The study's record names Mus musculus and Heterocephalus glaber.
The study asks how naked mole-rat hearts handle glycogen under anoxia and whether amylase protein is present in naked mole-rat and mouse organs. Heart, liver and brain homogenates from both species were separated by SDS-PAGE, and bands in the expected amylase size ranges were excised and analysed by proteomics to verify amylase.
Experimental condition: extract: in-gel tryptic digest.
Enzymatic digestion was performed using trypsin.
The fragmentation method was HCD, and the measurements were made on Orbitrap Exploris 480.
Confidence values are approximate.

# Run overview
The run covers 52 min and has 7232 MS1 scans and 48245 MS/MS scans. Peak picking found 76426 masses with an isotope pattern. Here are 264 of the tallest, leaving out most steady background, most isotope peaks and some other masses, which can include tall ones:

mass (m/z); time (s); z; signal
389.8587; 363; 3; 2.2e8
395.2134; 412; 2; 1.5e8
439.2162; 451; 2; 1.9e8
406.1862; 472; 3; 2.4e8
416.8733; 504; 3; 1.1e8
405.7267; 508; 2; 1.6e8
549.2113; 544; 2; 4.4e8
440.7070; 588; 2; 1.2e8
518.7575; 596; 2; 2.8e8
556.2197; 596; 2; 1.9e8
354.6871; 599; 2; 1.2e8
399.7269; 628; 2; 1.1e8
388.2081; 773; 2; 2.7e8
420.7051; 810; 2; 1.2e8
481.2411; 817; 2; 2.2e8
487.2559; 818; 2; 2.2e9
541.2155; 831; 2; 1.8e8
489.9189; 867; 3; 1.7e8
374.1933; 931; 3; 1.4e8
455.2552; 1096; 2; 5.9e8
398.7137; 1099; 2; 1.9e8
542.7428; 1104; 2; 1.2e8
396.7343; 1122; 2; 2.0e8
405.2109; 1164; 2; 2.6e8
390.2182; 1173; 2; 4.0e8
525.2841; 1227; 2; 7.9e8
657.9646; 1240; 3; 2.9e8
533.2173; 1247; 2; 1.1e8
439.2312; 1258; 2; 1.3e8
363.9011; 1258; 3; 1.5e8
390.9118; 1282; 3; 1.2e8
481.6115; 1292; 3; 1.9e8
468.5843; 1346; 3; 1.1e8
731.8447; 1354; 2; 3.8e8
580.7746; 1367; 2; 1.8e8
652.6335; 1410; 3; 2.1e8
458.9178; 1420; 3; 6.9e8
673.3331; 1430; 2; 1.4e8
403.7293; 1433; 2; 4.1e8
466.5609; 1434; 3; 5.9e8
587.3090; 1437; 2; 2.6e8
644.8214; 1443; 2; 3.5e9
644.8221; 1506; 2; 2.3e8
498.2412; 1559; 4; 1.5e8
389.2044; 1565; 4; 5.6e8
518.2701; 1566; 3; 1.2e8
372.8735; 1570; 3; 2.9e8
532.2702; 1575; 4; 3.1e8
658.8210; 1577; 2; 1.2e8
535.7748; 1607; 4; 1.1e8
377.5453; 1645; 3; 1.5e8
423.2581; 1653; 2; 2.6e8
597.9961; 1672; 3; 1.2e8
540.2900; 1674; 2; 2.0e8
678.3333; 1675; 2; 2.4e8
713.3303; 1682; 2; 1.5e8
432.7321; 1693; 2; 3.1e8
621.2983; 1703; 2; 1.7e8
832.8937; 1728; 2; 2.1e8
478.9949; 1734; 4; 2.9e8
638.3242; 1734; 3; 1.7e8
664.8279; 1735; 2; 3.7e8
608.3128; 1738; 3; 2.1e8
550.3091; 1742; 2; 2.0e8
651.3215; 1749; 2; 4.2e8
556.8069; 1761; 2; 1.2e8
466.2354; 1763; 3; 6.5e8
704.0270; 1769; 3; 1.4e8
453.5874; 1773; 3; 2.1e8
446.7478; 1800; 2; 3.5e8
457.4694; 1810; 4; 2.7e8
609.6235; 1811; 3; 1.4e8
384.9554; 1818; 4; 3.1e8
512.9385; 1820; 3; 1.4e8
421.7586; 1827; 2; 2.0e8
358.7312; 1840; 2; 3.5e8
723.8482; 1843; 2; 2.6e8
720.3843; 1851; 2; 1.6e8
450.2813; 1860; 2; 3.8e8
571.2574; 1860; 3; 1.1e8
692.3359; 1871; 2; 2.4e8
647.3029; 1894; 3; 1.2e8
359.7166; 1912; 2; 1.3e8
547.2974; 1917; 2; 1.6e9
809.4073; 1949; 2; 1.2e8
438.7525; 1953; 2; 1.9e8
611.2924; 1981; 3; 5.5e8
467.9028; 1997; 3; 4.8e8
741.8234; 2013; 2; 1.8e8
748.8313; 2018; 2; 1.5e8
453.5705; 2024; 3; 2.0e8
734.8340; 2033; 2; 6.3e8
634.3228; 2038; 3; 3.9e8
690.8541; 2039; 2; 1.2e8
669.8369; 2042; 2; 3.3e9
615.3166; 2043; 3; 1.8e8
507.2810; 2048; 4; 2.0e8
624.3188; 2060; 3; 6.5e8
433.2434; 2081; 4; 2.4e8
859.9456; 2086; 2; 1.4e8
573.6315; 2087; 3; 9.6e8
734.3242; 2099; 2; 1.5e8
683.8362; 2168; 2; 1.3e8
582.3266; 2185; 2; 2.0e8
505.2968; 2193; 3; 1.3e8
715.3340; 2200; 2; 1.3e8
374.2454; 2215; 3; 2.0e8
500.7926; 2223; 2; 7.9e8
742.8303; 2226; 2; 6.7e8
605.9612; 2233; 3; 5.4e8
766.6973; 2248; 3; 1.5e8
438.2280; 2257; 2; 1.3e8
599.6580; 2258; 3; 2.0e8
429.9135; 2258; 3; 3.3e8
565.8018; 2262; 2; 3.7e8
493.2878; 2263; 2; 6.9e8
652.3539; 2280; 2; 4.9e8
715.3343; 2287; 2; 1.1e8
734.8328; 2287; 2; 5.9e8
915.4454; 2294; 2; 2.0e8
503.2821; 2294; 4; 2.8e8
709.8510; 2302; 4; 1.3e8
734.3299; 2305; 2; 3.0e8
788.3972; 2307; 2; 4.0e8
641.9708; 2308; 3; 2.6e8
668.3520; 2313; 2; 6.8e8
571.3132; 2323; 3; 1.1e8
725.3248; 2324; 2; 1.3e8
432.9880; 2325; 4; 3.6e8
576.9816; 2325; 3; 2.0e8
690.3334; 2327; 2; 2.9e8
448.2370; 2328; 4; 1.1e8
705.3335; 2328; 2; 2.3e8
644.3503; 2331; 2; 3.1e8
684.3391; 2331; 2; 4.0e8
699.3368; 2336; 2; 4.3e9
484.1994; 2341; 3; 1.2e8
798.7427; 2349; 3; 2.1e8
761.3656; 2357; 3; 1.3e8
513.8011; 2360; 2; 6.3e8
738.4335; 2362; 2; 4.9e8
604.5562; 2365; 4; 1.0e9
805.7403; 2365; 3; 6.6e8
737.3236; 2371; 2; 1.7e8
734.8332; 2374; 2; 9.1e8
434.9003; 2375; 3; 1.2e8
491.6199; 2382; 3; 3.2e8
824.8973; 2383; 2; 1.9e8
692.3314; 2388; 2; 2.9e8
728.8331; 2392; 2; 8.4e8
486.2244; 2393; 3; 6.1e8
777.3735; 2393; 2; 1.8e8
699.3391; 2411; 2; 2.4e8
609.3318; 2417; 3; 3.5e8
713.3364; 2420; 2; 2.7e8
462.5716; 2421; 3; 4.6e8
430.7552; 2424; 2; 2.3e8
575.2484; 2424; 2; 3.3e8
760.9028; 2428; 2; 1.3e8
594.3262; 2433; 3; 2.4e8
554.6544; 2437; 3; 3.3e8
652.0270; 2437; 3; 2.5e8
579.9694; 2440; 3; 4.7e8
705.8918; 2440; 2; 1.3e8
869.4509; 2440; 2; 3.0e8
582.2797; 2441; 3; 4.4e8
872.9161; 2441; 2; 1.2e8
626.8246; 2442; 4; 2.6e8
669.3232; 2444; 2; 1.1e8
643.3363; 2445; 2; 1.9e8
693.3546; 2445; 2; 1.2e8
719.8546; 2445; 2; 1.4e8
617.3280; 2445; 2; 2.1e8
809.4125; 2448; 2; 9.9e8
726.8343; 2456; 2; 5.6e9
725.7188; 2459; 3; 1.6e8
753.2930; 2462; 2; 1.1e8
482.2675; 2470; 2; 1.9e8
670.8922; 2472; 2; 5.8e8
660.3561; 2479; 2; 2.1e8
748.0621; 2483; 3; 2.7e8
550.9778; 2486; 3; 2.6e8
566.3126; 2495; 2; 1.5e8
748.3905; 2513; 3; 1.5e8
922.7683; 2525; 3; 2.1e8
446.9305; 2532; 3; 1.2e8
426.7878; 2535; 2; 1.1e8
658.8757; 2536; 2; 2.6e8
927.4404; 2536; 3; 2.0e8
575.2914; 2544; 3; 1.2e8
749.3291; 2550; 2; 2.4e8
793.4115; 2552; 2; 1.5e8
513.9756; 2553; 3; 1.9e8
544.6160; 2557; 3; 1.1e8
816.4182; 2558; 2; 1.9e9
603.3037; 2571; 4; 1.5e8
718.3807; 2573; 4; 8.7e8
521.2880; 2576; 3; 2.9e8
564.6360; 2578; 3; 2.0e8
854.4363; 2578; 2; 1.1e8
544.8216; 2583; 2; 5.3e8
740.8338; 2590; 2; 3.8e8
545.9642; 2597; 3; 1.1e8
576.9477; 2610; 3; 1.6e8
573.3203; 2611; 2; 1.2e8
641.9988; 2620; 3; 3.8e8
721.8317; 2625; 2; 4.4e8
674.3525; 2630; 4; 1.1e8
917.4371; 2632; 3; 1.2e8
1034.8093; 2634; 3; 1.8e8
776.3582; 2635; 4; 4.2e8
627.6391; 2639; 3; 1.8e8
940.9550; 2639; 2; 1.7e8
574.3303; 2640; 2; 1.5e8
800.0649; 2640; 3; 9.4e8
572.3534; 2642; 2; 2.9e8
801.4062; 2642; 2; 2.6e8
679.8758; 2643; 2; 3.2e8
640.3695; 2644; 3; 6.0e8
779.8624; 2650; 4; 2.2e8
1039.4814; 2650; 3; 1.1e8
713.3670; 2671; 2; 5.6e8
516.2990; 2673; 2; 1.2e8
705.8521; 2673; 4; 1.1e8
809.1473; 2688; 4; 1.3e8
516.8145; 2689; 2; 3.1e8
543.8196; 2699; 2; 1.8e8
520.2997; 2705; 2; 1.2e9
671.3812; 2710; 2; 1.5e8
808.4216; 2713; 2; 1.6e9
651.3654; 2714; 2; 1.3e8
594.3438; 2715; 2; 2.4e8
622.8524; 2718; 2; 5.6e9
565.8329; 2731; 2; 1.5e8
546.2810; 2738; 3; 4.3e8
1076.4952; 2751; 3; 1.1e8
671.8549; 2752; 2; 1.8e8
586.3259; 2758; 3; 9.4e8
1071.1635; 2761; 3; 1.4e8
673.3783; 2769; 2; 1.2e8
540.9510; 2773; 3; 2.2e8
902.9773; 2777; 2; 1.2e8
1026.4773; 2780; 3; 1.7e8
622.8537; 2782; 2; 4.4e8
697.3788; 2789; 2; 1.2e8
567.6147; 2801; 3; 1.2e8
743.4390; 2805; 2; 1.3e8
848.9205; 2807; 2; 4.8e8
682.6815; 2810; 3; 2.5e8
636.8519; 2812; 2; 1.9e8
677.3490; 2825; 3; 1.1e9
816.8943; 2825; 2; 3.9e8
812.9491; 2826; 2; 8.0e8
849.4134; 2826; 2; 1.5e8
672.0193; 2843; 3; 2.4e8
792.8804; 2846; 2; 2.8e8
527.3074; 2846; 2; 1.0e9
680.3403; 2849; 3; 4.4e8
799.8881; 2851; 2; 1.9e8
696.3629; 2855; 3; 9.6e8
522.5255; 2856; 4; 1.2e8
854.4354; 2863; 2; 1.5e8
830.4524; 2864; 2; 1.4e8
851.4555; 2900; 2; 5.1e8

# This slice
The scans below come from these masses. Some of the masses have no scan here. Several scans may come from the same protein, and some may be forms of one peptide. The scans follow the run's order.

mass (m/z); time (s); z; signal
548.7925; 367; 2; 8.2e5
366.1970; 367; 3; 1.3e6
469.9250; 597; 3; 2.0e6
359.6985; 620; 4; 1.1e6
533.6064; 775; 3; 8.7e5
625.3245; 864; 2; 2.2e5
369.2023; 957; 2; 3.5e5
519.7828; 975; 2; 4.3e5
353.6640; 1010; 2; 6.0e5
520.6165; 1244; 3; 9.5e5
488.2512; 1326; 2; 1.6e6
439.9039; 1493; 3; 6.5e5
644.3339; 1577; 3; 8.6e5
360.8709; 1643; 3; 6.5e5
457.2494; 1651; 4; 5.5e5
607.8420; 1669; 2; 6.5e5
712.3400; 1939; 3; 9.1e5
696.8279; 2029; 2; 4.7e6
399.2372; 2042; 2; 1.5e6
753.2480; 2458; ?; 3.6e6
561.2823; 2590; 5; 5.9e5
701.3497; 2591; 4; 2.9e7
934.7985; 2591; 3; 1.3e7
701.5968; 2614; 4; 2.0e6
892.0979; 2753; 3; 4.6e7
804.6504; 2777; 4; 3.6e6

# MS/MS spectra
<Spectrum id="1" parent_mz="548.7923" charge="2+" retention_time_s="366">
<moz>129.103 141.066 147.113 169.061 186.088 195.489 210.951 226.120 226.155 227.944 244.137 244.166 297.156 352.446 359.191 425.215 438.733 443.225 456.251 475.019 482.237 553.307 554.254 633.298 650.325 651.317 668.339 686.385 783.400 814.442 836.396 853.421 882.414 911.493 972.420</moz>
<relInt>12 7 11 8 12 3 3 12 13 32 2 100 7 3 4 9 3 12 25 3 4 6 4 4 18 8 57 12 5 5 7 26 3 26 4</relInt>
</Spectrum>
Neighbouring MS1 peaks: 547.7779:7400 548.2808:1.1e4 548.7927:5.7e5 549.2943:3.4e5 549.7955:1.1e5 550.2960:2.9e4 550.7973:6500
Peaks accounted for:
m/z 147.113: y_1
m/z 244.166: y_2
m/z 359.191: y_3
m/z 686.385: y_6
m/z 814.442: y_7
m/z 911.493: y_8
m/z 456.251: y_8++
m/z 186.088: b_2
m/z 482.237: b_5
m/z 853.421: b_8
m/z 129.103: y_1-H2O
m/z 226.155: y_2-H2O
m/z 169.061: b_2-NH3
m/z 836.396: b_8-NH3
m/z 226.120: PQ internal
m/z 297.156: PQA internal
m/z 425.215: PQAQ internal
m/z 443.225: AQKD internal
m/z 553.307: PQAQK internal
m/z 668.339: PQAQKD internal
Peptide matches:
* ANPQAQKDPK (99%)
Source protein: Serine/threonine-protein phosphatase 2A 56 kDa regulatory subunit (PPP2R5C, A0A0P6J6V0, Heterocephalus glaber)

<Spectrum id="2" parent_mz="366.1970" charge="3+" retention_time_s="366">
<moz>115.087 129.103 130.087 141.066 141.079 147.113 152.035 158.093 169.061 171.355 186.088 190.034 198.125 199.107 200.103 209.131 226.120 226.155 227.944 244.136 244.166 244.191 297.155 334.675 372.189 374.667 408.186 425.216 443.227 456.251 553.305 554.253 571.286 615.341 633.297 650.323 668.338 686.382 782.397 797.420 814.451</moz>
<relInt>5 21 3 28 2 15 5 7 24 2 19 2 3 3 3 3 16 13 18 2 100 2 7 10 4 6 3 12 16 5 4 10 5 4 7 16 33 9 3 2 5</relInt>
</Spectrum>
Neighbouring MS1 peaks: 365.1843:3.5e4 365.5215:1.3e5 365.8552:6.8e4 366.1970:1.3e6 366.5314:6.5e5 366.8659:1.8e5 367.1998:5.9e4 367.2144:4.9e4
The same neutral mass as scan 1, at another charge and at about the same time. The peaks in common include scan 1's b_2, y_1, y_2, y_6 and y_8++.
Peaks accounted for:
m/z 147.113: y_1
m/z 244.166: y_2
m/z 615.341: y_5
m/z 686.382: y_6
m/z 456.251: y_8++
m/z 186.088: b_2
m/z 129.103: y_1-H2O
m/z 130.087: y_1-NH3
m/z 226.155: y_2-H2O
m/z 797.420: y_7-NH3
m/z 169.061: b_2-NH3
m/z 158.093: a_2
m/z 198.125: PQ-CO internal
m/z 200.103: QA internal
m/z 226.120: PQ internal
m/z 297.155: PQA internal
m/z 372.189: QKD internal
m/z 425.216: PQAQ internal
m/z 443.227: AQKD internal
m/z 668.338: PQAQKD internal
Peptide matches:
* ANPQAQKDPK (99%)
Source protein: Serine/threonine-protein phosphatase 2A 56 kDa regulatory subunit (PPP2R5C, A0A0P6J6V0, Heterocephalus glaber)

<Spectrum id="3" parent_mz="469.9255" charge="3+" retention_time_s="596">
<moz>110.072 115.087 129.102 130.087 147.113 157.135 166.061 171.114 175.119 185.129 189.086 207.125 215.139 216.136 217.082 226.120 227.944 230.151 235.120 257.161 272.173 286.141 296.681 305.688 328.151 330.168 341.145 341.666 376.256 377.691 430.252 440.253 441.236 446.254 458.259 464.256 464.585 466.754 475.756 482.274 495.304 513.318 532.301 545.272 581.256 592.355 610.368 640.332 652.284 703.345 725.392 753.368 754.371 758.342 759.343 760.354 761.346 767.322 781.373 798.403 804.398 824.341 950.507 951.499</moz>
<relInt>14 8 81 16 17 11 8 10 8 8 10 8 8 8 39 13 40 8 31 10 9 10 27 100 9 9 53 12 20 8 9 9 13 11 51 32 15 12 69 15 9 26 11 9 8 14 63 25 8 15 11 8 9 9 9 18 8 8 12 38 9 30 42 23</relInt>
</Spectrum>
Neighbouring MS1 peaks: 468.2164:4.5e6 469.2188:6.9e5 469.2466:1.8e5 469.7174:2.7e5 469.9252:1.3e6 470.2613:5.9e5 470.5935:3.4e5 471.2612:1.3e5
Peaks accounted for:
m/z 147.113: y_1
m/z 376.256: y_3
m/z 513.318: y_4
m/z 257.161: y_4++
m/z 610.368: y_5
m/z 305.688: y_5++
m/z 725.392: y_6
m/z 950.507: y_8
m/z 475.756: y_8++
m/z 532.301: y_9++
m/z 640.332: y_11++
m/z 216.136: b_2
m/z 458.259: b_4
m/z 798.403: b_7
m/z 129.102: y_1-H2O
m/z 130.087: y_1-NH3
m/z 495.304: y_4-H2O
m/z 592.355: y_5-H2O
m/z 296.681: y_5-H2O++
m/z 466.754: y_8-H2O++
m/z 328.151: b_3-NH3
m/z 440.253: b_4-H2O
m/z 441.236: b_4-NH3
m/z 781.373: b_7-NH3
m/z 464.256: parent-NH3+++
m/z 189.086: SE-CO internal
m/z 207.125: PH-CO internal
m/z 217.082: SE internal
m/z 226.120: PQ internal
m/z 230.151: TK internal
m/z 235.120: PH internal
m/z 330.168: SEL internal
m/z 341.145: PQD internal
m/z 110.072: imm. H
Peptide matches:
* KSELPQDPHTKK (99%)
Source protein: Serine/threonine-protein phosphatase 2A 56 kDa regulatory subunit (PPP2R5C, A0A0P6J6V0, Heterocephalus glaber)

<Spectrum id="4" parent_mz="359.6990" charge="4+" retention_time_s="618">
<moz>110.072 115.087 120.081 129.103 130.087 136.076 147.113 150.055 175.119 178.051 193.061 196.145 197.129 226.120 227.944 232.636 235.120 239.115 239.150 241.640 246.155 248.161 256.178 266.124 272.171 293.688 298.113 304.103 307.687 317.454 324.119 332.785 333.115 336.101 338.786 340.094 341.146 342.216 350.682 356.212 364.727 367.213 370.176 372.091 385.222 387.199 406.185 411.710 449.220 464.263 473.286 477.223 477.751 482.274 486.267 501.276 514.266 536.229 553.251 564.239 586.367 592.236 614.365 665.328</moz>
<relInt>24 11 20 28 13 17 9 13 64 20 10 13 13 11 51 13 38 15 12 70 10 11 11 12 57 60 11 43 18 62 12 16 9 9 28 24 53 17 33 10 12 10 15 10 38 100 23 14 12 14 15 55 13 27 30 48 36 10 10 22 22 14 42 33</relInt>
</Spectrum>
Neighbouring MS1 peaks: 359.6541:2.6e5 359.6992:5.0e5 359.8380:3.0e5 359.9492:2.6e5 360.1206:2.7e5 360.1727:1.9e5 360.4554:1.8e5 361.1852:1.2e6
Peaks accounted for:
m/z 147.113: y_1
m/z 248.161: y_2
m/z 385.222: y_3
m/z 482.274: y_4
m/z 241.640: y_4++
m/z 411.710: y_7++
m/z 501.276: b_4
m/z 614.365: b_5
m/z 307.687: b_5++
m/z 356.212: b_6++
m/z 477.751: b_8++
m/z 129.103: y_1-H2O
m/z 130.087: y_1-NH3
m/z 367.213: y_3-H2O
m/z 464.263: y_4-H2O
m/z 232.636: y_4-H2O++
m/z 473.286: a_4
m/z 586.367: a_5
m/z 341.146: PQD internal
m/z 110.072: imm. H
Peptide matches:
* RKSELPQDPHTK (99%)
Source protein: Serine/threonine-protein phosphatase 2A 56 kDa regulatory subunit (PPP2R5C, A0A0P6J6V0, Heterocephalus glaber)

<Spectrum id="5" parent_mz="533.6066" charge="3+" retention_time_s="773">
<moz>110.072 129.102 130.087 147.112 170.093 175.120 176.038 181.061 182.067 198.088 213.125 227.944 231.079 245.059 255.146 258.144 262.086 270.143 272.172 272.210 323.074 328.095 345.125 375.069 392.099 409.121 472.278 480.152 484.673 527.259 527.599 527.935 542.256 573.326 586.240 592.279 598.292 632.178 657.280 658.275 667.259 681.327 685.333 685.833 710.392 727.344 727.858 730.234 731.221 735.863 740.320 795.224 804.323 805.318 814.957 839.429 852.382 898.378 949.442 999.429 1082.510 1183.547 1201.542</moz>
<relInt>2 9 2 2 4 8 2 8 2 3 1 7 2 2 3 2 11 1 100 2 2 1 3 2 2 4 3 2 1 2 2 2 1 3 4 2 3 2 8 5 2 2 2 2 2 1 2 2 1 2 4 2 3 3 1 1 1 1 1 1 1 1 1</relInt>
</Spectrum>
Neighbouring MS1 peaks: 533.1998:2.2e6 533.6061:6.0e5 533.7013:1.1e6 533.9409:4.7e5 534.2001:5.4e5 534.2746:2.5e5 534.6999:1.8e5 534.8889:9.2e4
Peaks accounted for:
m/z 147.112: y_1
m/z 472.278: y_4
m/z 573.326: y_5
m/z 710.392: y_6
m/z 839.429: y_7
m/z 1082.510: y_9
m/z 1183.547: y_10
m/z 592.279: y_10++
m/z 685.333: y_12++
m/z 735.863: y_13++
m/z 129.102: y_1-H2O
m/z 130.087: y_1-NH3
m/z 258.144: y_2-H2O
m/z 727.344: y_13-NH3++
m/z 213.125: b_2-NH3
m/z 527.599: parent-H2O+++
m/z 527.935: parent-NH3+++
m/z 110.072: imm. H
m/z 685.833: y_12++ isotope
Peptide matches:
* KTSVTNEEHTPVEK (90%)
Source protein: Beta-chimaerin (Chn2, A0AAX6SLM9, Heterocephalus glaber)

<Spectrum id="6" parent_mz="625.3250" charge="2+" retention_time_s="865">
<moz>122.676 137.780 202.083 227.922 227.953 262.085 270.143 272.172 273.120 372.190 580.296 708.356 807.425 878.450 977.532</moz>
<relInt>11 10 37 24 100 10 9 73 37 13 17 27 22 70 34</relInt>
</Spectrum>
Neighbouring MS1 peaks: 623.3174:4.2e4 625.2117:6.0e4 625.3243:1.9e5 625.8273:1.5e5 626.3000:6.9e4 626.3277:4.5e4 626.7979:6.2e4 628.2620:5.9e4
Peaks accounted for:
m/z 580.296: y_6
m/z 708.356: y_7
m/z 807.425: y_8
m/z 977.532: y_10
m/z 202.083: b_2
m/z 273.120: b_3
m/z 372.190: b_4
Peptide matches:
* NSAVAVQSSTSAK (99%)
Source protein: Serine/threonine-protein phosphatase 2A 56 kDa regulatory subunit (PPP2R5C, A0A0P6J6V0, Heterocephalus glaber)

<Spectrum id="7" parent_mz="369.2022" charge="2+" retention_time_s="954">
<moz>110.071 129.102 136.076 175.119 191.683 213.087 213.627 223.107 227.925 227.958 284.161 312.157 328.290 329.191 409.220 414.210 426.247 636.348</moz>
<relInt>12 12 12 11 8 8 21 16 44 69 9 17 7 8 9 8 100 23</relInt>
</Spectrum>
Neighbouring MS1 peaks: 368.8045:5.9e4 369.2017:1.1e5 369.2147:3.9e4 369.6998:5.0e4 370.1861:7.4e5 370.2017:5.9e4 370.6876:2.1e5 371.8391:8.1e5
Peaks accounted for:
m/z 175.119: y_1
m/z 329.191: y_3
m/z 426.247: y_4
m/z 213.627: y_4++
m/z 636.348: y_6
m/z 213.087: b_2
m/z 312.157: b_3
m/z 409.220: y_4-NH3
m/z 284.161: a_3
Peptide matches:
* TE(-18.01)VPGPR (55%)
* T(-18.01)EVPGPR (35%)
The peaks do not settle the modification site.
Source protein: 4-aminobutyrate aminotransferase, mitochondrial (Abat, P61922, Mus musculus)

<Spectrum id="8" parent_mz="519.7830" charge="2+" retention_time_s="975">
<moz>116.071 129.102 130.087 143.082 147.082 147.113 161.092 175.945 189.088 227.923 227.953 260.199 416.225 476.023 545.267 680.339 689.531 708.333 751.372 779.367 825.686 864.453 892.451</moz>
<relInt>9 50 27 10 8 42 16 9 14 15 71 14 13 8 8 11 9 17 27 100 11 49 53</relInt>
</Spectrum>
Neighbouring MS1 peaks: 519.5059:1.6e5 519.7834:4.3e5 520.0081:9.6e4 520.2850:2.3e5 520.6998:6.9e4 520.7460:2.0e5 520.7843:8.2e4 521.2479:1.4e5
Peaks accounted for:
m/z 147.113: y_1
m/z 260.199: y_2
m/z 189.088: b_2
m/z 416.225: b_4
m/z 545.267: b_5
m/z 708.333: b_6
m/z 779.367: b_7
m/z 892.451: b_8
m/z 129.102: y_1-H2O
m/z 130.087: y_1-NH3
m/z 161.092: a_2
m/z 680.339: a_6
m/z 751.372: a_7
m/z 864.453: a_8
Peptide matches:
* STAREYALK (99%)
Source protein: Serine/threonine-protein kinase DCLK1 (Dclk1, Q9JLM8, Mus musculus)

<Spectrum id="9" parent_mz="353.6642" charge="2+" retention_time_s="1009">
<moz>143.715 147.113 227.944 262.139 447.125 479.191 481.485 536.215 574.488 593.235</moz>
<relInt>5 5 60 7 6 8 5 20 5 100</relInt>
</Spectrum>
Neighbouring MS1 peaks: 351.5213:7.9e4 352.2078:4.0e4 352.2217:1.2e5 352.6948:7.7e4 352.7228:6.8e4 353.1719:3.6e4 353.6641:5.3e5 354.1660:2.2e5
Peaks accounted for:
m/z 147.113: y_1
m/z 262.139: y_2
m/z 479.191: y_4
m/z 536.215: y_5
m/z 593.235: y_6
Peptide matches:
* LGGC(+57.02)GDK (99%)
Source protein: 4-aminobutyrate aminotransferase, mitochondrial (Abat, P61922, Mus musculus)

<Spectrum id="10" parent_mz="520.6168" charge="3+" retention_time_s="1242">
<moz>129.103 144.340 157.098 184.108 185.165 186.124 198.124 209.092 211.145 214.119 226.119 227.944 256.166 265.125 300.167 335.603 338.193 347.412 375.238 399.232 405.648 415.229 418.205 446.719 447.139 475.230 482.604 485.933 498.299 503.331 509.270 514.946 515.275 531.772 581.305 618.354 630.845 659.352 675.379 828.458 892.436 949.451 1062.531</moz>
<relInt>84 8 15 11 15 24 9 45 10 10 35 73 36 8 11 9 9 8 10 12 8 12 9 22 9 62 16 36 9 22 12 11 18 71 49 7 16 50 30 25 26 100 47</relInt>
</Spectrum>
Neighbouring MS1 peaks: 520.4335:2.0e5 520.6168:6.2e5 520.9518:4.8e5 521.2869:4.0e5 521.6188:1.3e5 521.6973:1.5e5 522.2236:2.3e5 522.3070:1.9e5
Peaks accounted for:
m/z 375.238: y_3
m/z 503.331: y_4
m/z 618.354: y_5
m/z 675.379: y_6
m/z 338.193: y_6++
m/z 418.205: y_7++
m/z 892.436: y_8
m/z 446.719: y_8++
m/z 949.451: y_9
m/z 475.230: y_9++
m/z 1062.531: y_10
m/z 531.772: y_10++
m/z 581.305: y_11++
m/z 630.845: y_12++
m/z 659.352: y_13++
m/z 482.604: y_14+++
m/z 300.167: b_3
m/z 399.232: b_4
m/z 498.299: b_5
m/z 226.119: b_2-NH3
m/z 514.946: parent-NH3+++
m/z 129.103: GV-CO internal
m/z 157.098: GV internal
m/z 186.124: KG internal
m/z 256.166: GVV internal
Peptide matches:
* NKGVVLGGC(+57.02)GDKSIR (99%)
Source protein: 4-aminobutyrate aminotransferase, mitochondrial (Abat, P61922, Mus musculus)

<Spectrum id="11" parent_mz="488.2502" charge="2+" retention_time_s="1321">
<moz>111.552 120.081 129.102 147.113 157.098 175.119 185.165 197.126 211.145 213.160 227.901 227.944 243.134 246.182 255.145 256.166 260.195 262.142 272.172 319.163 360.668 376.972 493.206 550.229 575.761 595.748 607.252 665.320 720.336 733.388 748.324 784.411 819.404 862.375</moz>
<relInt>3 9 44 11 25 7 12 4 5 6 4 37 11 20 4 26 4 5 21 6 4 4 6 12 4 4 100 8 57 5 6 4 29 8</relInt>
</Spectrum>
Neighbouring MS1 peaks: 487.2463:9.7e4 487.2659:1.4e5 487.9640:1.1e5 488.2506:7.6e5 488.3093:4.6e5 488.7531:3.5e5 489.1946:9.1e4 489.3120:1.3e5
Peaks accounted for:
m/z 147.113: y_1
m/z 262.142: y_2
m/z 319.163: y_3
m/z 493.206: y_4
m/z 550.229: y_5
m/z 607.252: y_6
m/z 720.336: y_7
m/z 360.668: y_7++
m/z 819.404: y_8
m/z 157.098: b_2
m/z 256.166: b_3
m/z 129.102: a_2
m/z 185.165: VL-CO internal
m/z 213.160: VL internal
Peptide matches:
* GVVLGGC(+71.04)GDK (90%)
Source protein: 4-aminobutyrate aminotransferase, mitochondrial (Abat, P61922, Mus musculus)

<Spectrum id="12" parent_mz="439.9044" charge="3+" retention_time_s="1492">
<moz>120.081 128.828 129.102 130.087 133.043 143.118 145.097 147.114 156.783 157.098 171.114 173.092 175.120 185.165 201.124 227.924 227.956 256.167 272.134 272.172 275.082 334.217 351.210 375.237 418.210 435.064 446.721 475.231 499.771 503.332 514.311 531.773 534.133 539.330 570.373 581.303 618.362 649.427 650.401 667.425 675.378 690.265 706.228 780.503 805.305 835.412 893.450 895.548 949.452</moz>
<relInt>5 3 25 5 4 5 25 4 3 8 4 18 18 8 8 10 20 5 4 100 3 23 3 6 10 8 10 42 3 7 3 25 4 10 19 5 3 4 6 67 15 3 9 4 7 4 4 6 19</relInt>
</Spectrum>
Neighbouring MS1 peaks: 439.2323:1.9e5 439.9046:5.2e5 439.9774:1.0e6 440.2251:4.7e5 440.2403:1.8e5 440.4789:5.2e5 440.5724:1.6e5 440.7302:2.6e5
Compared with scan 10, this peptide measures about 242.14 Da lighter. Recurring here: that scan's y_5, y_6, y_7++, y_8++, y_9, y_9++, y_10++ and y_11++. Shifted by that mass: that scan's b_4 to 157.098 (b_2 here), b_5 to 256.167 (b_3 here).
Peaks accounted for:
m/z 175.120: y_1
m/z 375.237: y_3
m/z 503.332: y_4
m/z 618.362: y_5
m/z 675.378: y_6
m/z 835.412: y_7
m/z 418.210: y_7++
m/z 446.721: y_8++
m/z 949.452: y_9
m/z 475.231: y_9++
m/z 531.773: y_10++
m/z 581.303: y_11++
m/z 157.098: b_2
m/z 256.167: b_3
m/z 129.102: a_2
m/z 275.082: GGC(+57.02) internal
m/z 133.043: imm. C(cam)
Peptide matches:
* GVVLGGC(+57.02)GDKSIR (99%)
Source protein: 4-aminobutyrate aminotransferase, mitochondrial (Abat, P61922, Mus musculus)

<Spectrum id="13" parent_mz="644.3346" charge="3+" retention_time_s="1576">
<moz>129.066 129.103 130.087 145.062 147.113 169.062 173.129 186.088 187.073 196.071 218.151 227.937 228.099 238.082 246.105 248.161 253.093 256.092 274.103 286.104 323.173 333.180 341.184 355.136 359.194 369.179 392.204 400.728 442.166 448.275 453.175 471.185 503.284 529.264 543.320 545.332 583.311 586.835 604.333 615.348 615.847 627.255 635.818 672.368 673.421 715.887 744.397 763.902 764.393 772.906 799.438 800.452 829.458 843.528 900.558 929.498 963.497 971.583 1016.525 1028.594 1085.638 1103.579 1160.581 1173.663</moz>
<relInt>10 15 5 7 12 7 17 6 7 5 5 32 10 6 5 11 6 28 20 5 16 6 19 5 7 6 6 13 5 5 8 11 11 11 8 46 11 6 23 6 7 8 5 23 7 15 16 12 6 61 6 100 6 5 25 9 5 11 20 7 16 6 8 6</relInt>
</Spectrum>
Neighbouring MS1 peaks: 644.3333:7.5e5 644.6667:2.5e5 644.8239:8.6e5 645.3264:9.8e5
Peaks accounted for:
m/z 147.113: y_1
m/z 248.161: y_2
m/z 448.275: y_4
m/z 545.332: y_5
m/z 673.421: y_6
m/z 843.528: y_8
m/z 900.558: y_9
m/z 971.583: y_10
m/z 1028.594: y_11
m/z 1085.638: y_12
m/z 543.320: y_12++
m/z 586.835: y_13++
m/z 615.348: y_14++
m/z 672.368: y_16++
m/z 715.887: y_17++
m/z 744.397: y_18++
m/z 772.906: y_19++
m/z 829.458: y_20++
m/z 187.073: b_2
m/z 274.103: b_3
m/z 129.103: y_1-H2O
m/z 130.087: y_1-NH3
m/z 763.902: y_19-H2O++
m/z 764.393: y_19-NH3++
m/z 169.062: b_2-H2O
m/z 256.092: b_3-H2O
m/z 369.179: b_4-H2O
m/z 246.105: a_3
m/z 129.066: GA internal
m/z 145.062: GS internal
m/z 186.088: GGA internal
m/z 615.847: y_14++ isotope
Peptide matches:
* EGSIGGSGGGSGGAGGLKPSITK (99%)
Source protein: Ras/Rap GTPase-activating protein SynGAP isoform X1 (Syngap1, A0AAX6T2R9, Heterocephalus glaber)

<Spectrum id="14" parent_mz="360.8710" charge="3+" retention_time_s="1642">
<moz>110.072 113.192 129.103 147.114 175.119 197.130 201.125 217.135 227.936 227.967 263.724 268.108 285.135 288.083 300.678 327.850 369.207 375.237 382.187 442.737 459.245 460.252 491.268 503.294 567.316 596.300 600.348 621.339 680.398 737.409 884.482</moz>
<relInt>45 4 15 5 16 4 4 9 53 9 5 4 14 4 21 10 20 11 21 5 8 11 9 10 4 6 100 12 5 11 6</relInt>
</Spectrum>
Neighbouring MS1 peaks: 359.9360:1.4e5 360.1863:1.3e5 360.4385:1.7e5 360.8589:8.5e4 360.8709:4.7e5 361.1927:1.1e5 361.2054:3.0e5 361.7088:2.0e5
Peaks accounted for:
m/z 175.119: y_1
m/z 375.237: y_3
m/z 503.294: y_4
m/z 600.348: y_5
m/z 300.678: y_5++
m/z 737.409: y_6
m/z 369.207: y_6++
m/z 884.482: y_7
m/z 442.737: y_7++
m/z 491.268: y_8++
m/z 327.850: y_8+++
m/z 197.130: b_2
m/z 201.125: SL internal
m/z 285.135: FH internal
m/z 382.187: PFH internal
m/z 110.072: imm. H
Peptide matches:
* VPFHPQSLR (99%)
Source protein: T-cell activation inhibitor, mitochondrial isoform X1 (Tcaim, G5C206, Heterocephalus glaber)

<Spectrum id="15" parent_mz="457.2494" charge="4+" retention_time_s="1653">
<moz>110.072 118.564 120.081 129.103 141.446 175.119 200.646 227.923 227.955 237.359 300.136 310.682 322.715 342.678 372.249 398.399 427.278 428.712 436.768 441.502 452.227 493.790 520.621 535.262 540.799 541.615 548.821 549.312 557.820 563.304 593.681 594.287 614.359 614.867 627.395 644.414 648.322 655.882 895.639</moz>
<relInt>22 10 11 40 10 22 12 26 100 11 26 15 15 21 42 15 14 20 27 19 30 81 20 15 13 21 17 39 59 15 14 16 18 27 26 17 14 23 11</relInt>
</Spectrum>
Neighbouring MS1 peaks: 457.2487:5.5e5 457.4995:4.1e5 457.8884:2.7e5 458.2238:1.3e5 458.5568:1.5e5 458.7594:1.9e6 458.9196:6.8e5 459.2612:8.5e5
Peaks accounted for:
m/z 175.119: y_1
m/z 644.414: y_5
m/z 322.715: y_5++
m/z 372.249: y_6++
m/z 436.768: y_7++
m/z 493.790: y_8++
m/z 557.820: y_9++
m/z 614.359: y_10++
m/z 452.227: b_4
m/z 300.136: b_5++
m/z 427.278: y_3-NH3
m/z 627.395: y_5-NH3
m/z 548.821: y_9-H2O++
m/z 549.312: y_9-NH3++
m/z 535.262: b_5-CH4SO
m/z 110.072: imm. H
Peptide matches:
* GKEHM(+15.99)IQNEVSILRR (99%)
Source protein: Serine/threonine-protein kinase DCLK1 (Dclk1, Q9JLM8, Mus musculus)

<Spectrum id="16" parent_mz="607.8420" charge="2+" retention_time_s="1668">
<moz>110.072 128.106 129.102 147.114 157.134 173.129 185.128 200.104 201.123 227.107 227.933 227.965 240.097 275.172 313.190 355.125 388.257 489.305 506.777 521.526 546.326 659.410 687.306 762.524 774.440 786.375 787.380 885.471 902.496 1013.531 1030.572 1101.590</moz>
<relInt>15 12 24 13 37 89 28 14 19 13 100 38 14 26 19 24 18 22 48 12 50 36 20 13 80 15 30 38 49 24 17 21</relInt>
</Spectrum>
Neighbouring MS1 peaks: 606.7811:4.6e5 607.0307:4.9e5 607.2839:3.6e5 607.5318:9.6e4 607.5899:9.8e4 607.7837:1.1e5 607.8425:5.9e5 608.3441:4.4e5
Peaks accounted for:
m/z 147.114: y_1
m/z 275.172: y_2
m/z 388.257: y_3
m/z 489.305: y_4
m/z 546.326: y_5
m/z 659.410: y_6
m/z 774.440: y_7
m/z 902.496: y_8
m/z 1101.590: y_10
m/z 185.128: b_2
m/z 313.190: b_3
m/z 129.102: y_1-H2O
m/z 885.471: y_8-NH3
m/z 1013.531: y_9-NH3
m/z 506.777: y_9-H2O++
m/z 157.134: a_2
m/z 200.104: AQ internal
Peptide matches:
* LAQQDLGTLQK (99%)
Source protein: T-cell activation inhibitor, mitochondrial isoform X1 (Tcaim, G5C206, Heterocephalus glaber)

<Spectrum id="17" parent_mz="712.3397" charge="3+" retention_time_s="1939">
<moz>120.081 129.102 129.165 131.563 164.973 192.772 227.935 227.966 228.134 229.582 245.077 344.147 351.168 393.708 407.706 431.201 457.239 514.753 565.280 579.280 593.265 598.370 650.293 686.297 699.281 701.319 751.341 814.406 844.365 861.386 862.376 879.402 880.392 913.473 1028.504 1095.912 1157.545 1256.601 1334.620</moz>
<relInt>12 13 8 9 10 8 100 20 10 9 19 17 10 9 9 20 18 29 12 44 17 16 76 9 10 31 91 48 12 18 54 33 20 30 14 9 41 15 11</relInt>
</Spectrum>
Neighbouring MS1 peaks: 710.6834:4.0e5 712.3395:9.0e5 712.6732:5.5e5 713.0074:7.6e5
Peaks accounted for:
m/z 593.265: y_6
m/z 650.293: y_7
m/z 751.341: y_8
m/z 879.402: y_9
m/z 701.319: b_6
m/z 351.168: b_6++
m/z 814.406: b_7
m/z 407.706: b_7++
m/z 913.473: b_8
m/z 457.239: b_8++
m/z 1028.504: b_9
m/z 514.753: b_9++
m/z 1157.545: b_10
m/z 579.280: b_10++
m/z 1256.601: b_11
m/z 129.102: y_1-H2O
m/z 861.386: y_9-H2O
m/z 862.376: y_9-NH3
m/z 431.201: y_9-H2O++
m/z 228.134: VQ internal
m/z 245.077: DE internal
m/z 344.147: VDE internal
m/z 120.081: imm. F
Peptide matches:
* KHGC(+57.02)AFLVDEVQTGGGC(+71.04)TGK (35%)
Source protein: 4-aminobutyrate aminotransferase, mitochondrial (Abat, P61922, Mus musculus), if the peptide is right

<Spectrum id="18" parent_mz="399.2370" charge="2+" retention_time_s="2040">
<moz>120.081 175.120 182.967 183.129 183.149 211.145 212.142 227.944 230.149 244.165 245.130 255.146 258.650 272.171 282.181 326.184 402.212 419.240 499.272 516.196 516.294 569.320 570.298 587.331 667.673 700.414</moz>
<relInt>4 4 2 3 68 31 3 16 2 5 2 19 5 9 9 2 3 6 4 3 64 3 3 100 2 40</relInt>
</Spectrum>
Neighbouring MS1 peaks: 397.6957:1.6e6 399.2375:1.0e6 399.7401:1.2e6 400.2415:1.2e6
Peaks accounted for:
m/z 175.120: y_1
m/z 272.171: y_2
m/z 419.240: y_3
m/z 516.294: y_4
m/z 258.650: y_4++
m/z 587.331: y_5
m/z 700.414: y_6
m/z 211.145: b_2
m/z 282.181: b_3
m/z 255.146: y_2-NH3
m/z 402.212: y_3-NH3
m/z 499.272: y_4-NH3
m/z 570.298: y_5-NH3
m/z 183.149: a_2
m/z 245.130: PF internal
m/z 120.081: imm. F
Peptide matches:
* PIAPFPR (99%)
Source protein: 4-aminobutyrate aminotransferase, mitochondrial (Abat, P61922, Mus musculus)

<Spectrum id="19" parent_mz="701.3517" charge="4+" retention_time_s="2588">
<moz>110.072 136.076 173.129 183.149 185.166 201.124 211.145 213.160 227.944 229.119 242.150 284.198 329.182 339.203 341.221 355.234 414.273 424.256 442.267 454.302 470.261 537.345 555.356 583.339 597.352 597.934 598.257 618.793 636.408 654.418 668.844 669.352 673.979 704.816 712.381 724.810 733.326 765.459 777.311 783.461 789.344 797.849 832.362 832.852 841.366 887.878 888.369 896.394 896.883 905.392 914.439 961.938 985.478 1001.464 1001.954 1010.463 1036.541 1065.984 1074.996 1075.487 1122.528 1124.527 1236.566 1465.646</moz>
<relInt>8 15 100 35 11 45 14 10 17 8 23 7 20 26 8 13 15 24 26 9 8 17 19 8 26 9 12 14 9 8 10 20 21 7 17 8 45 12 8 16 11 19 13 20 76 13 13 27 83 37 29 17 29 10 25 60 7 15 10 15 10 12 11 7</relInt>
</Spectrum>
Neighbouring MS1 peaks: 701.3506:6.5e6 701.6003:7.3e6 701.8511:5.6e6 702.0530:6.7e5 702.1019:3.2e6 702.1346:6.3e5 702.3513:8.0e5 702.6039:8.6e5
Peaks accounted for:
m/z 597.352: y_4
m/z 712.381: y_5
m/z 914.439: y_7
m/z 985.478: y_8
m/z 1122.528: y_9
m/z 1236.566: y_10
m/z 618.793: y_10++
m/z 704.816: y_12++
m/z 1465.646: y_13
m/z 733.326: y_13++
m/z 797.849: y_14++
m/z 841.366: y_15++
m/z 905.392: y_16++
m/z 961.938: y_17++
m/z 1010.463: y_18++
m/z 673.979: y_18+++
m/z 1074.996: y_19++
m/z 1124.527: y_20++
m/z 201.124: b_2
m/z 329.182: b_4
m/z 442.267: b_5
m/z 555.356: b_6
m/z 654.418: b_7
m/z 783.461: b_8
m/z 724.810: y_13-NH3++
m/z 789.344: y_14-NH3++
m/z 832.362: y_15-H2O++
m/z 832.852: y_15-NH3++
m/z 896.394: y_16-H2O++
m/z 896.883: y_16-NH3++
m/z 1001.464: y_18-H2O++
m/z 1001.954: y_18-NH3++
m/z 1065.984: y_19-H2O++
m/z 424.256: b_5-H2O
m/z 537.345: b_6-H2O
m/z 636.408: b_7-H2O
m/z 765.459: b_8-H2O
m/z 173.129: a_2
m/z 414.273: a_5
m/z 183.149: PI-CO internal
m/z 185.166: IV-CO internal
m/z 211.145: PI internal
m/z 213.160: IV internal
m/z 229.119: VE internal
m/z 242.150: IQ internal
m/z 284.198: GII internal
m/z 339.203: PIQ internal
m/z 341.221: VAGI internal
m/z 355.234: AGII internal
m/z 110.072: imm. H
Peptide matches:
* TVAGIIVEPIQSEGGDNHASDDFFRK (99%)
Source protein: 4-aminobutyrate aminotransferase, mitochondrial (Abat, P61922, Mus musculus)

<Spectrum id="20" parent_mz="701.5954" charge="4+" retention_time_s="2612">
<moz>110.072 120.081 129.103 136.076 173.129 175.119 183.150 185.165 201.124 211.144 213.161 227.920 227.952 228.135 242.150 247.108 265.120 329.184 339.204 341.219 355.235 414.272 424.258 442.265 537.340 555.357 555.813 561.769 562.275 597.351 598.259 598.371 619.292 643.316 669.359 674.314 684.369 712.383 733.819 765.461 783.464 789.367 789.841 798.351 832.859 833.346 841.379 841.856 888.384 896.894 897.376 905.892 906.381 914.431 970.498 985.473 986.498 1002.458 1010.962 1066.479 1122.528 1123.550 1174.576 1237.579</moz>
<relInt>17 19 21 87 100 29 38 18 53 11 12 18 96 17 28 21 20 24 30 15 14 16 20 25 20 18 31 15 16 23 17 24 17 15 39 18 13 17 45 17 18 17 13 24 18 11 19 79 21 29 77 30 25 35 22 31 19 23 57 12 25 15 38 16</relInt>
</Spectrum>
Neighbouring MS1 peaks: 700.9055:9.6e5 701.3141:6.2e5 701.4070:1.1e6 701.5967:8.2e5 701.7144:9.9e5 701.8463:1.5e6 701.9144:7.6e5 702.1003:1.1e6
Compared with scan 19, this peptide measures about 0.97 Da heavier. Shared peaks include that scan's b_5, b_6, b_8, y_4, y_5, y_7, y_8 and y_9. Shifted by that mass, divided by the ion's charge: scan 19's y_10++ to 619.292, y_13++ to 733.819, y_14++ to 798.351, y_15++ to 841.856, y_16++ to 905.892.
Peaks accounted for:
m/z 597.351: y_4
m/z 712.383: y_5
m/z 914.431: y_7
m/z 985.473: y_8
m/z 1122.528: y_9
m/z 561.769: y_9++
m/z 1237.579: y_10
m/z 619.292: y_10++
m/z 733.819: y_13++
m/z 798.351: y_14++
m/z 841.856: y_15++
m/z 905.892: y_16++
m/z 1010.962: y_18++
m/z 674.314: y_18+++
m/z 201.124: b_2
m/z 329.184: b_4
m/z 442.265: b_5
m/z 555.357: b_6
m/z 783.464: b_8
m/z 129.103: y_1-H2O
m/z 789.841: y_14-NH3++
m/z 832.859: y_15-H2O++
m/z 833.346: y_15-NH3++
m/z 896.894: y_16-H2O++
m/z 897.376: y_16-NH3++
m/z 1002.458: y_18-NH3++
m/z 1066.479: y_19-H2O++
m/z 424.258: b_5-H2O
m/z 537.340: b_6-H2O
m/z 765.461: b_8-H2O
m/z 173.129: a_2
m/z 414.272: a_5
m/z 183.150: PI-CO internal
m/z 185.165: IV-CO internal
m/z 211.144: PI internal
m/z 213.161: IV internal
m/z 228.135: VAG internal
m/z 242.150: IQ internal
m/z 339.204: PIQ internal
m/z 341.219: VAGI internal
m/z 355.235: AGII internal
m/z 110.072: imm. H
m/z 120.081: imm. F
m/z 562.275: y_9++ isotope
Peptide matches:
* TVAGIIVEPIQSEGGDN(+0.98)HASDDFFRK (98%)
Source protein: 4-aminobutyrate aminotransferase, mitochondrial (Abat, P61922, Mus musculus)

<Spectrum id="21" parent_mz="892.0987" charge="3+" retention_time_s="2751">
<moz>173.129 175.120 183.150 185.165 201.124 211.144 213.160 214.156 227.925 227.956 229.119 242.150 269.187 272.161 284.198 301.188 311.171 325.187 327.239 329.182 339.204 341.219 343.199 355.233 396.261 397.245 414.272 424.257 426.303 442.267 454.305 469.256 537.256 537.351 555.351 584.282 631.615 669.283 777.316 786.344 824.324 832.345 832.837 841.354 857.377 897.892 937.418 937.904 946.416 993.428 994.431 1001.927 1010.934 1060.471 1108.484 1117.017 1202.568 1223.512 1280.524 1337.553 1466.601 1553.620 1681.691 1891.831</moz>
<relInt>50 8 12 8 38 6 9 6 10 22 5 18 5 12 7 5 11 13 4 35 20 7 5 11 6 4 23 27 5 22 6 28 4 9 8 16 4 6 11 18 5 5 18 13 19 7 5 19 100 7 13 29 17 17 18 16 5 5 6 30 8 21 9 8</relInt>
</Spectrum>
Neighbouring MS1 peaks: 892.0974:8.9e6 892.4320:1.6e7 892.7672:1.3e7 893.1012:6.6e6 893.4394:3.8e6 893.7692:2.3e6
Compared with scan 19, the neutral mass is about 128.10 Da lighter. The peaks in common include scan 19's b_2, b_4, b_5 and b_6. Shifted by that mass: that scan's y_4 to 469.256 (y_3 here), y_5 to 584.282 (y_4 here), y_7 to 786.344 (y_6 here), y_8 to 857.377 (y_7 here), y_9 to 994.431 (y_8 here).
Peaks accounted for:
m/z 175.120: y_1
m/z 469.256: y_3
m/z 584.282: y_4
m/z 786.344: y_6
m/z 857.377: y_7
m/z 994.431: y_8
m/z 1108.484: y_9
m/z 1223.512: y_10
m/z 1280.524: y_11
m/z 1337.553: y_12
m/z 669.283: y_12++
m/z 1466.601: y_13
m/z 1553.620: y_14
m/z 777.316: y_14++
m/z 1681.691: y_15
m/z 841.354: y_15++
m/z 897.892: y_16++
m/z 1891.831: y_17
m/z 946.416: y_17++
m/z 1010.934: y_18++
m/z 1060.471: y_19++
m/z 1117.017: y_20++
m/z 201.124: b_2
m/z 272.161: b_3
m/z 329.182: b_4
m/z 442.267: b_5
m/z 555.351: b_6
m/z 832.345: y_15-H2O++
m/z 832.837: y_15-NH3++
m/z 937.418: y_17-H2O++
m/z 937.904: y_17-NH3++
m/z 1001.927: y_18-H2O++
m/z 311.171: b_4-H2O
m/z 424.257: b_5-H2O
m/z 173.129: a_2
m/z 301.188: a_4
m/z 414.272: a_5
m/z 183.150: PI-CO internal
m/z 185.165: IV-CO internal
m/z 211.144: PI internal
m/z 213.160: IV internal
m/z 214.156: IQ-CO internal
m/z 229.119: VE internal
m/z 242.150: IQ internal
m/z 284.198: GII internal
m/z 339.204: PIQ internal
m/z 341.219: VAGI internal
m/z 355.233: AGII internal
Peptide matches:
* TVAGIIVEPIQSEGGDNHASDDFFR (99%)
Source protein: 4-aminobutyrate aminotransferase, mitochondrial (Abat, P61922, Mus musculus)

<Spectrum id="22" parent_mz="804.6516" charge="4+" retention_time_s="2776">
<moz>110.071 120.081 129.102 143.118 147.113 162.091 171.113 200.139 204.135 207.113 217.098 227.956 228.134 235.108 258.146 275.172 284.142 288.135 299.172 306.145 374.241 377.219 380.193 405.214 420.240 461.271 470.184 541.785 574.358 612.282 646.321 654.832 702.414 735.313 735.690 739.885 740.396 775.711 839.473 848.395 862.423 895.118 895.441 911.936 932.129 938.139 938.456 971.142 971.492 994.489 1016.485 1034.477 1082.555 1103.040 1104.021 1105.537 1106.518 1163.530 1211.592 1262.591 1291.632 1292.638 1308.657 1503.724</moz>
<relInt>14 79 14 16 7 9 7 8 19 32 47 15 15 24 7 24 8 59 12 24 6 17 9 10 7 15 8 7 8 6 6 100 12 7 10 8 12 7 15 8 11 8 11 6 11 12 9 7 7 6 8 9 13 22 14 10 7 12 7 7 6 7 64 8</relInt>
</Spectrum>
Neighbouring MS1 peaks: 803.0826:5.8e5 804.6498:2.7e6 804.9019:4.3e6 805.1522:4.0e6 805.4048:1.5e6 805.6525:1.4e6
Peaks accounted for:
m/z 147.113: y_1
m/z 204.135: y_2
m/z 275.172: y_3
m/z 374.241: y_4
m/z 461.271: y_5
m/z 574.358: y_6
m/z 702.414: y_7
m/z 839.473: y_8
m/z 420.240: y_8++
m/z 1082.555: y_10
m/z 541.785: y_10++
m/z 1211.592: y_11
m/z 1308.657: y_12
m/z 654.832: y_12++
m/z 739.885: y_14++
m/z 911.936: y_17++
m/z 1103.040: y_20++
m/z 735.690: y_20+++
m/z 1292.638: y_23++
m/z 895.118: y_24+++
m/z 994.489: y_27+++
m/z 235.108: b_2
m/z 306.145: b_3
m/z 405.214: b_4
m/z 129.102: y_1-H2O
m/z 258.146: y_3-NH3
m/z 1291.632: y_12-NH3
m/z 646.321: y_12-NH3++
m/z 217.098: b_2-H2O
m/z 288.135: b_3-H2O
m/z 207.113: a_2
m/z 377.219: a_4
m/z 143.118: AV-CO internal
m/z 171.113: AV internal
m/z 200.139: VQ-CO internal
m/z 228.134: VQ internal
m/z 284.142: PW internal
m/z 299.172: AVQ internal
m/z 380.193: LEH internal
m/z 612.282: PWVND internal
m/z 110.071: imm. H
m/z 120.081: imm. F
Peptide matches:
* FSAVQVLEHPWVNDDGLPENEHQLSVAGK (99%)
Source protein: Serine/threonine-protein kinase DCLK1 (Dclk1, Q9JLM8, Mus musculus)

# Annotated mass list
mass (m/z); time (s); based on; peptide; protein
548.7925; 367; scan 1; ANPQAQKDPK; PPP2R5C
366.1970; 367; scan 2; ANPQAQKDPK; PPP2R5C
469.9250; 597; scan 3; KSELPQDPHTKK; PPP2R5C
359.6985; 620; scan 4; RKSELPQDPHTK; PPP2R5C
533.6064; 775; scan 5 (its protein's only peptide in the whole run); KTSVTNEEHTPVEK; Chn2 (rests on one peptide)
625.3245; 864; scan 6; NSAVAVQSSTSAK; PPP2R5C
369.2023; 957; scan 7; TE(-18.01)VPGPR (site uncertain); Abat
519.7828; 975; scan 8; STAREYALK; Dclk1
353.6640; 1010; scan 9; LGGC(+57.02)GDK; Abat
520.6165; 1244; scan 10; NKGVVLGGC(+57.02)GDKSIR; Abat
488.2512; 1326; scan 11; GVVLGGC(+71.04)GDK; Abat
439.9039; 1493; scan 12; GVVLGGC(+57.02)GDKSIR; Abat
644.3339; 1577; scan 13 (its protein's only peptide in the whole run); EGSIGGSGGGSGGAGGLKPSITK; Syngap1 (rests on one peptide)
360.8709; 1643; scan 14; VPFHPQSLR; Tcaim
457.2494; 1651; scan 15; GKEHM(+15.99)IQNEVSILRR; Dclk1
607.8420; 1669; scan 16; LAQQDLGTLQK; Tcaim
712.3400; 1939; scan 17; KHGC(+57.02)AFLVDEVQTGGGC(+71.04)TGK (only a guess); Abat, if the peptide is right
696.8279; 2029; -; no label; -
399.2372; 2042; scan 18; PIAPFPR; Abat
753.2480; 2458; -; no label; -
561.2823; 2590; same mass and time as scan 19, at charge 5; TVAGIIVEPIQSEGGDNHASDDFFRK; Abat
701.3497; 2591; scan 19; TVAGIIVEPIQSEGGDNHASDDFFRK; Abat
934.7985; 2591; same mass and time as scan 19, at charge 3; TVAGIIVEPIQSEGGDNHASDDFFRK; Abat
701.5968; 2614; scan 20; TVAGIIVEPIQSEGGDN(+0.98)HASDDFFRK; Abat
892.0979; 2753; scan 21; TVAGIIVEPIQSEGGDNHASDDFFR; Abat
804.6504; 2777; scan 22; FSAVQVLEHPWVNDDGLPENEHQLSVAGK; Dclk1

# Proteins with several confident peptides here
- Scans 1, 2, 3, 4 and 6: 4 peptides of Serine/threonine-protein phosphatase 2A 56 kDa regulatory subunit (PPP2R5C, A0A0P6J6V0, Heterocephalus glaber). These scans cover residues 37-49, 494-503 and 511-523 of its 540 residues.
- Scans 7, 9, 10, 11, 12, 18, 19, 20 and 21: 8 peptides of 4-aminobutyrate aminotransferase, mitochondrial (Abat, P61922, Mus musculus). These scans cover residues 48-54, 244-250, 286-311 and 459-473 of its 500 residues. Scan 17 may belong here too.
- Scans 8, 15 and 22: 3 peptides of Serine/threonine-protein kinase DCLK1 (Dclk1, Q9JLM8, Mus musculus). These scans cover residues 427-435, 444-458 and 652-680 of its 756 residues.
- Scans 14 and 16: 2 peptides of T-cell activation inhibitor, mitochondrial isoform X1 (Tcaim, G5C206, Heterocephalus glaber). These scans cover residues 252-262 and 357-365 of its 496 residues.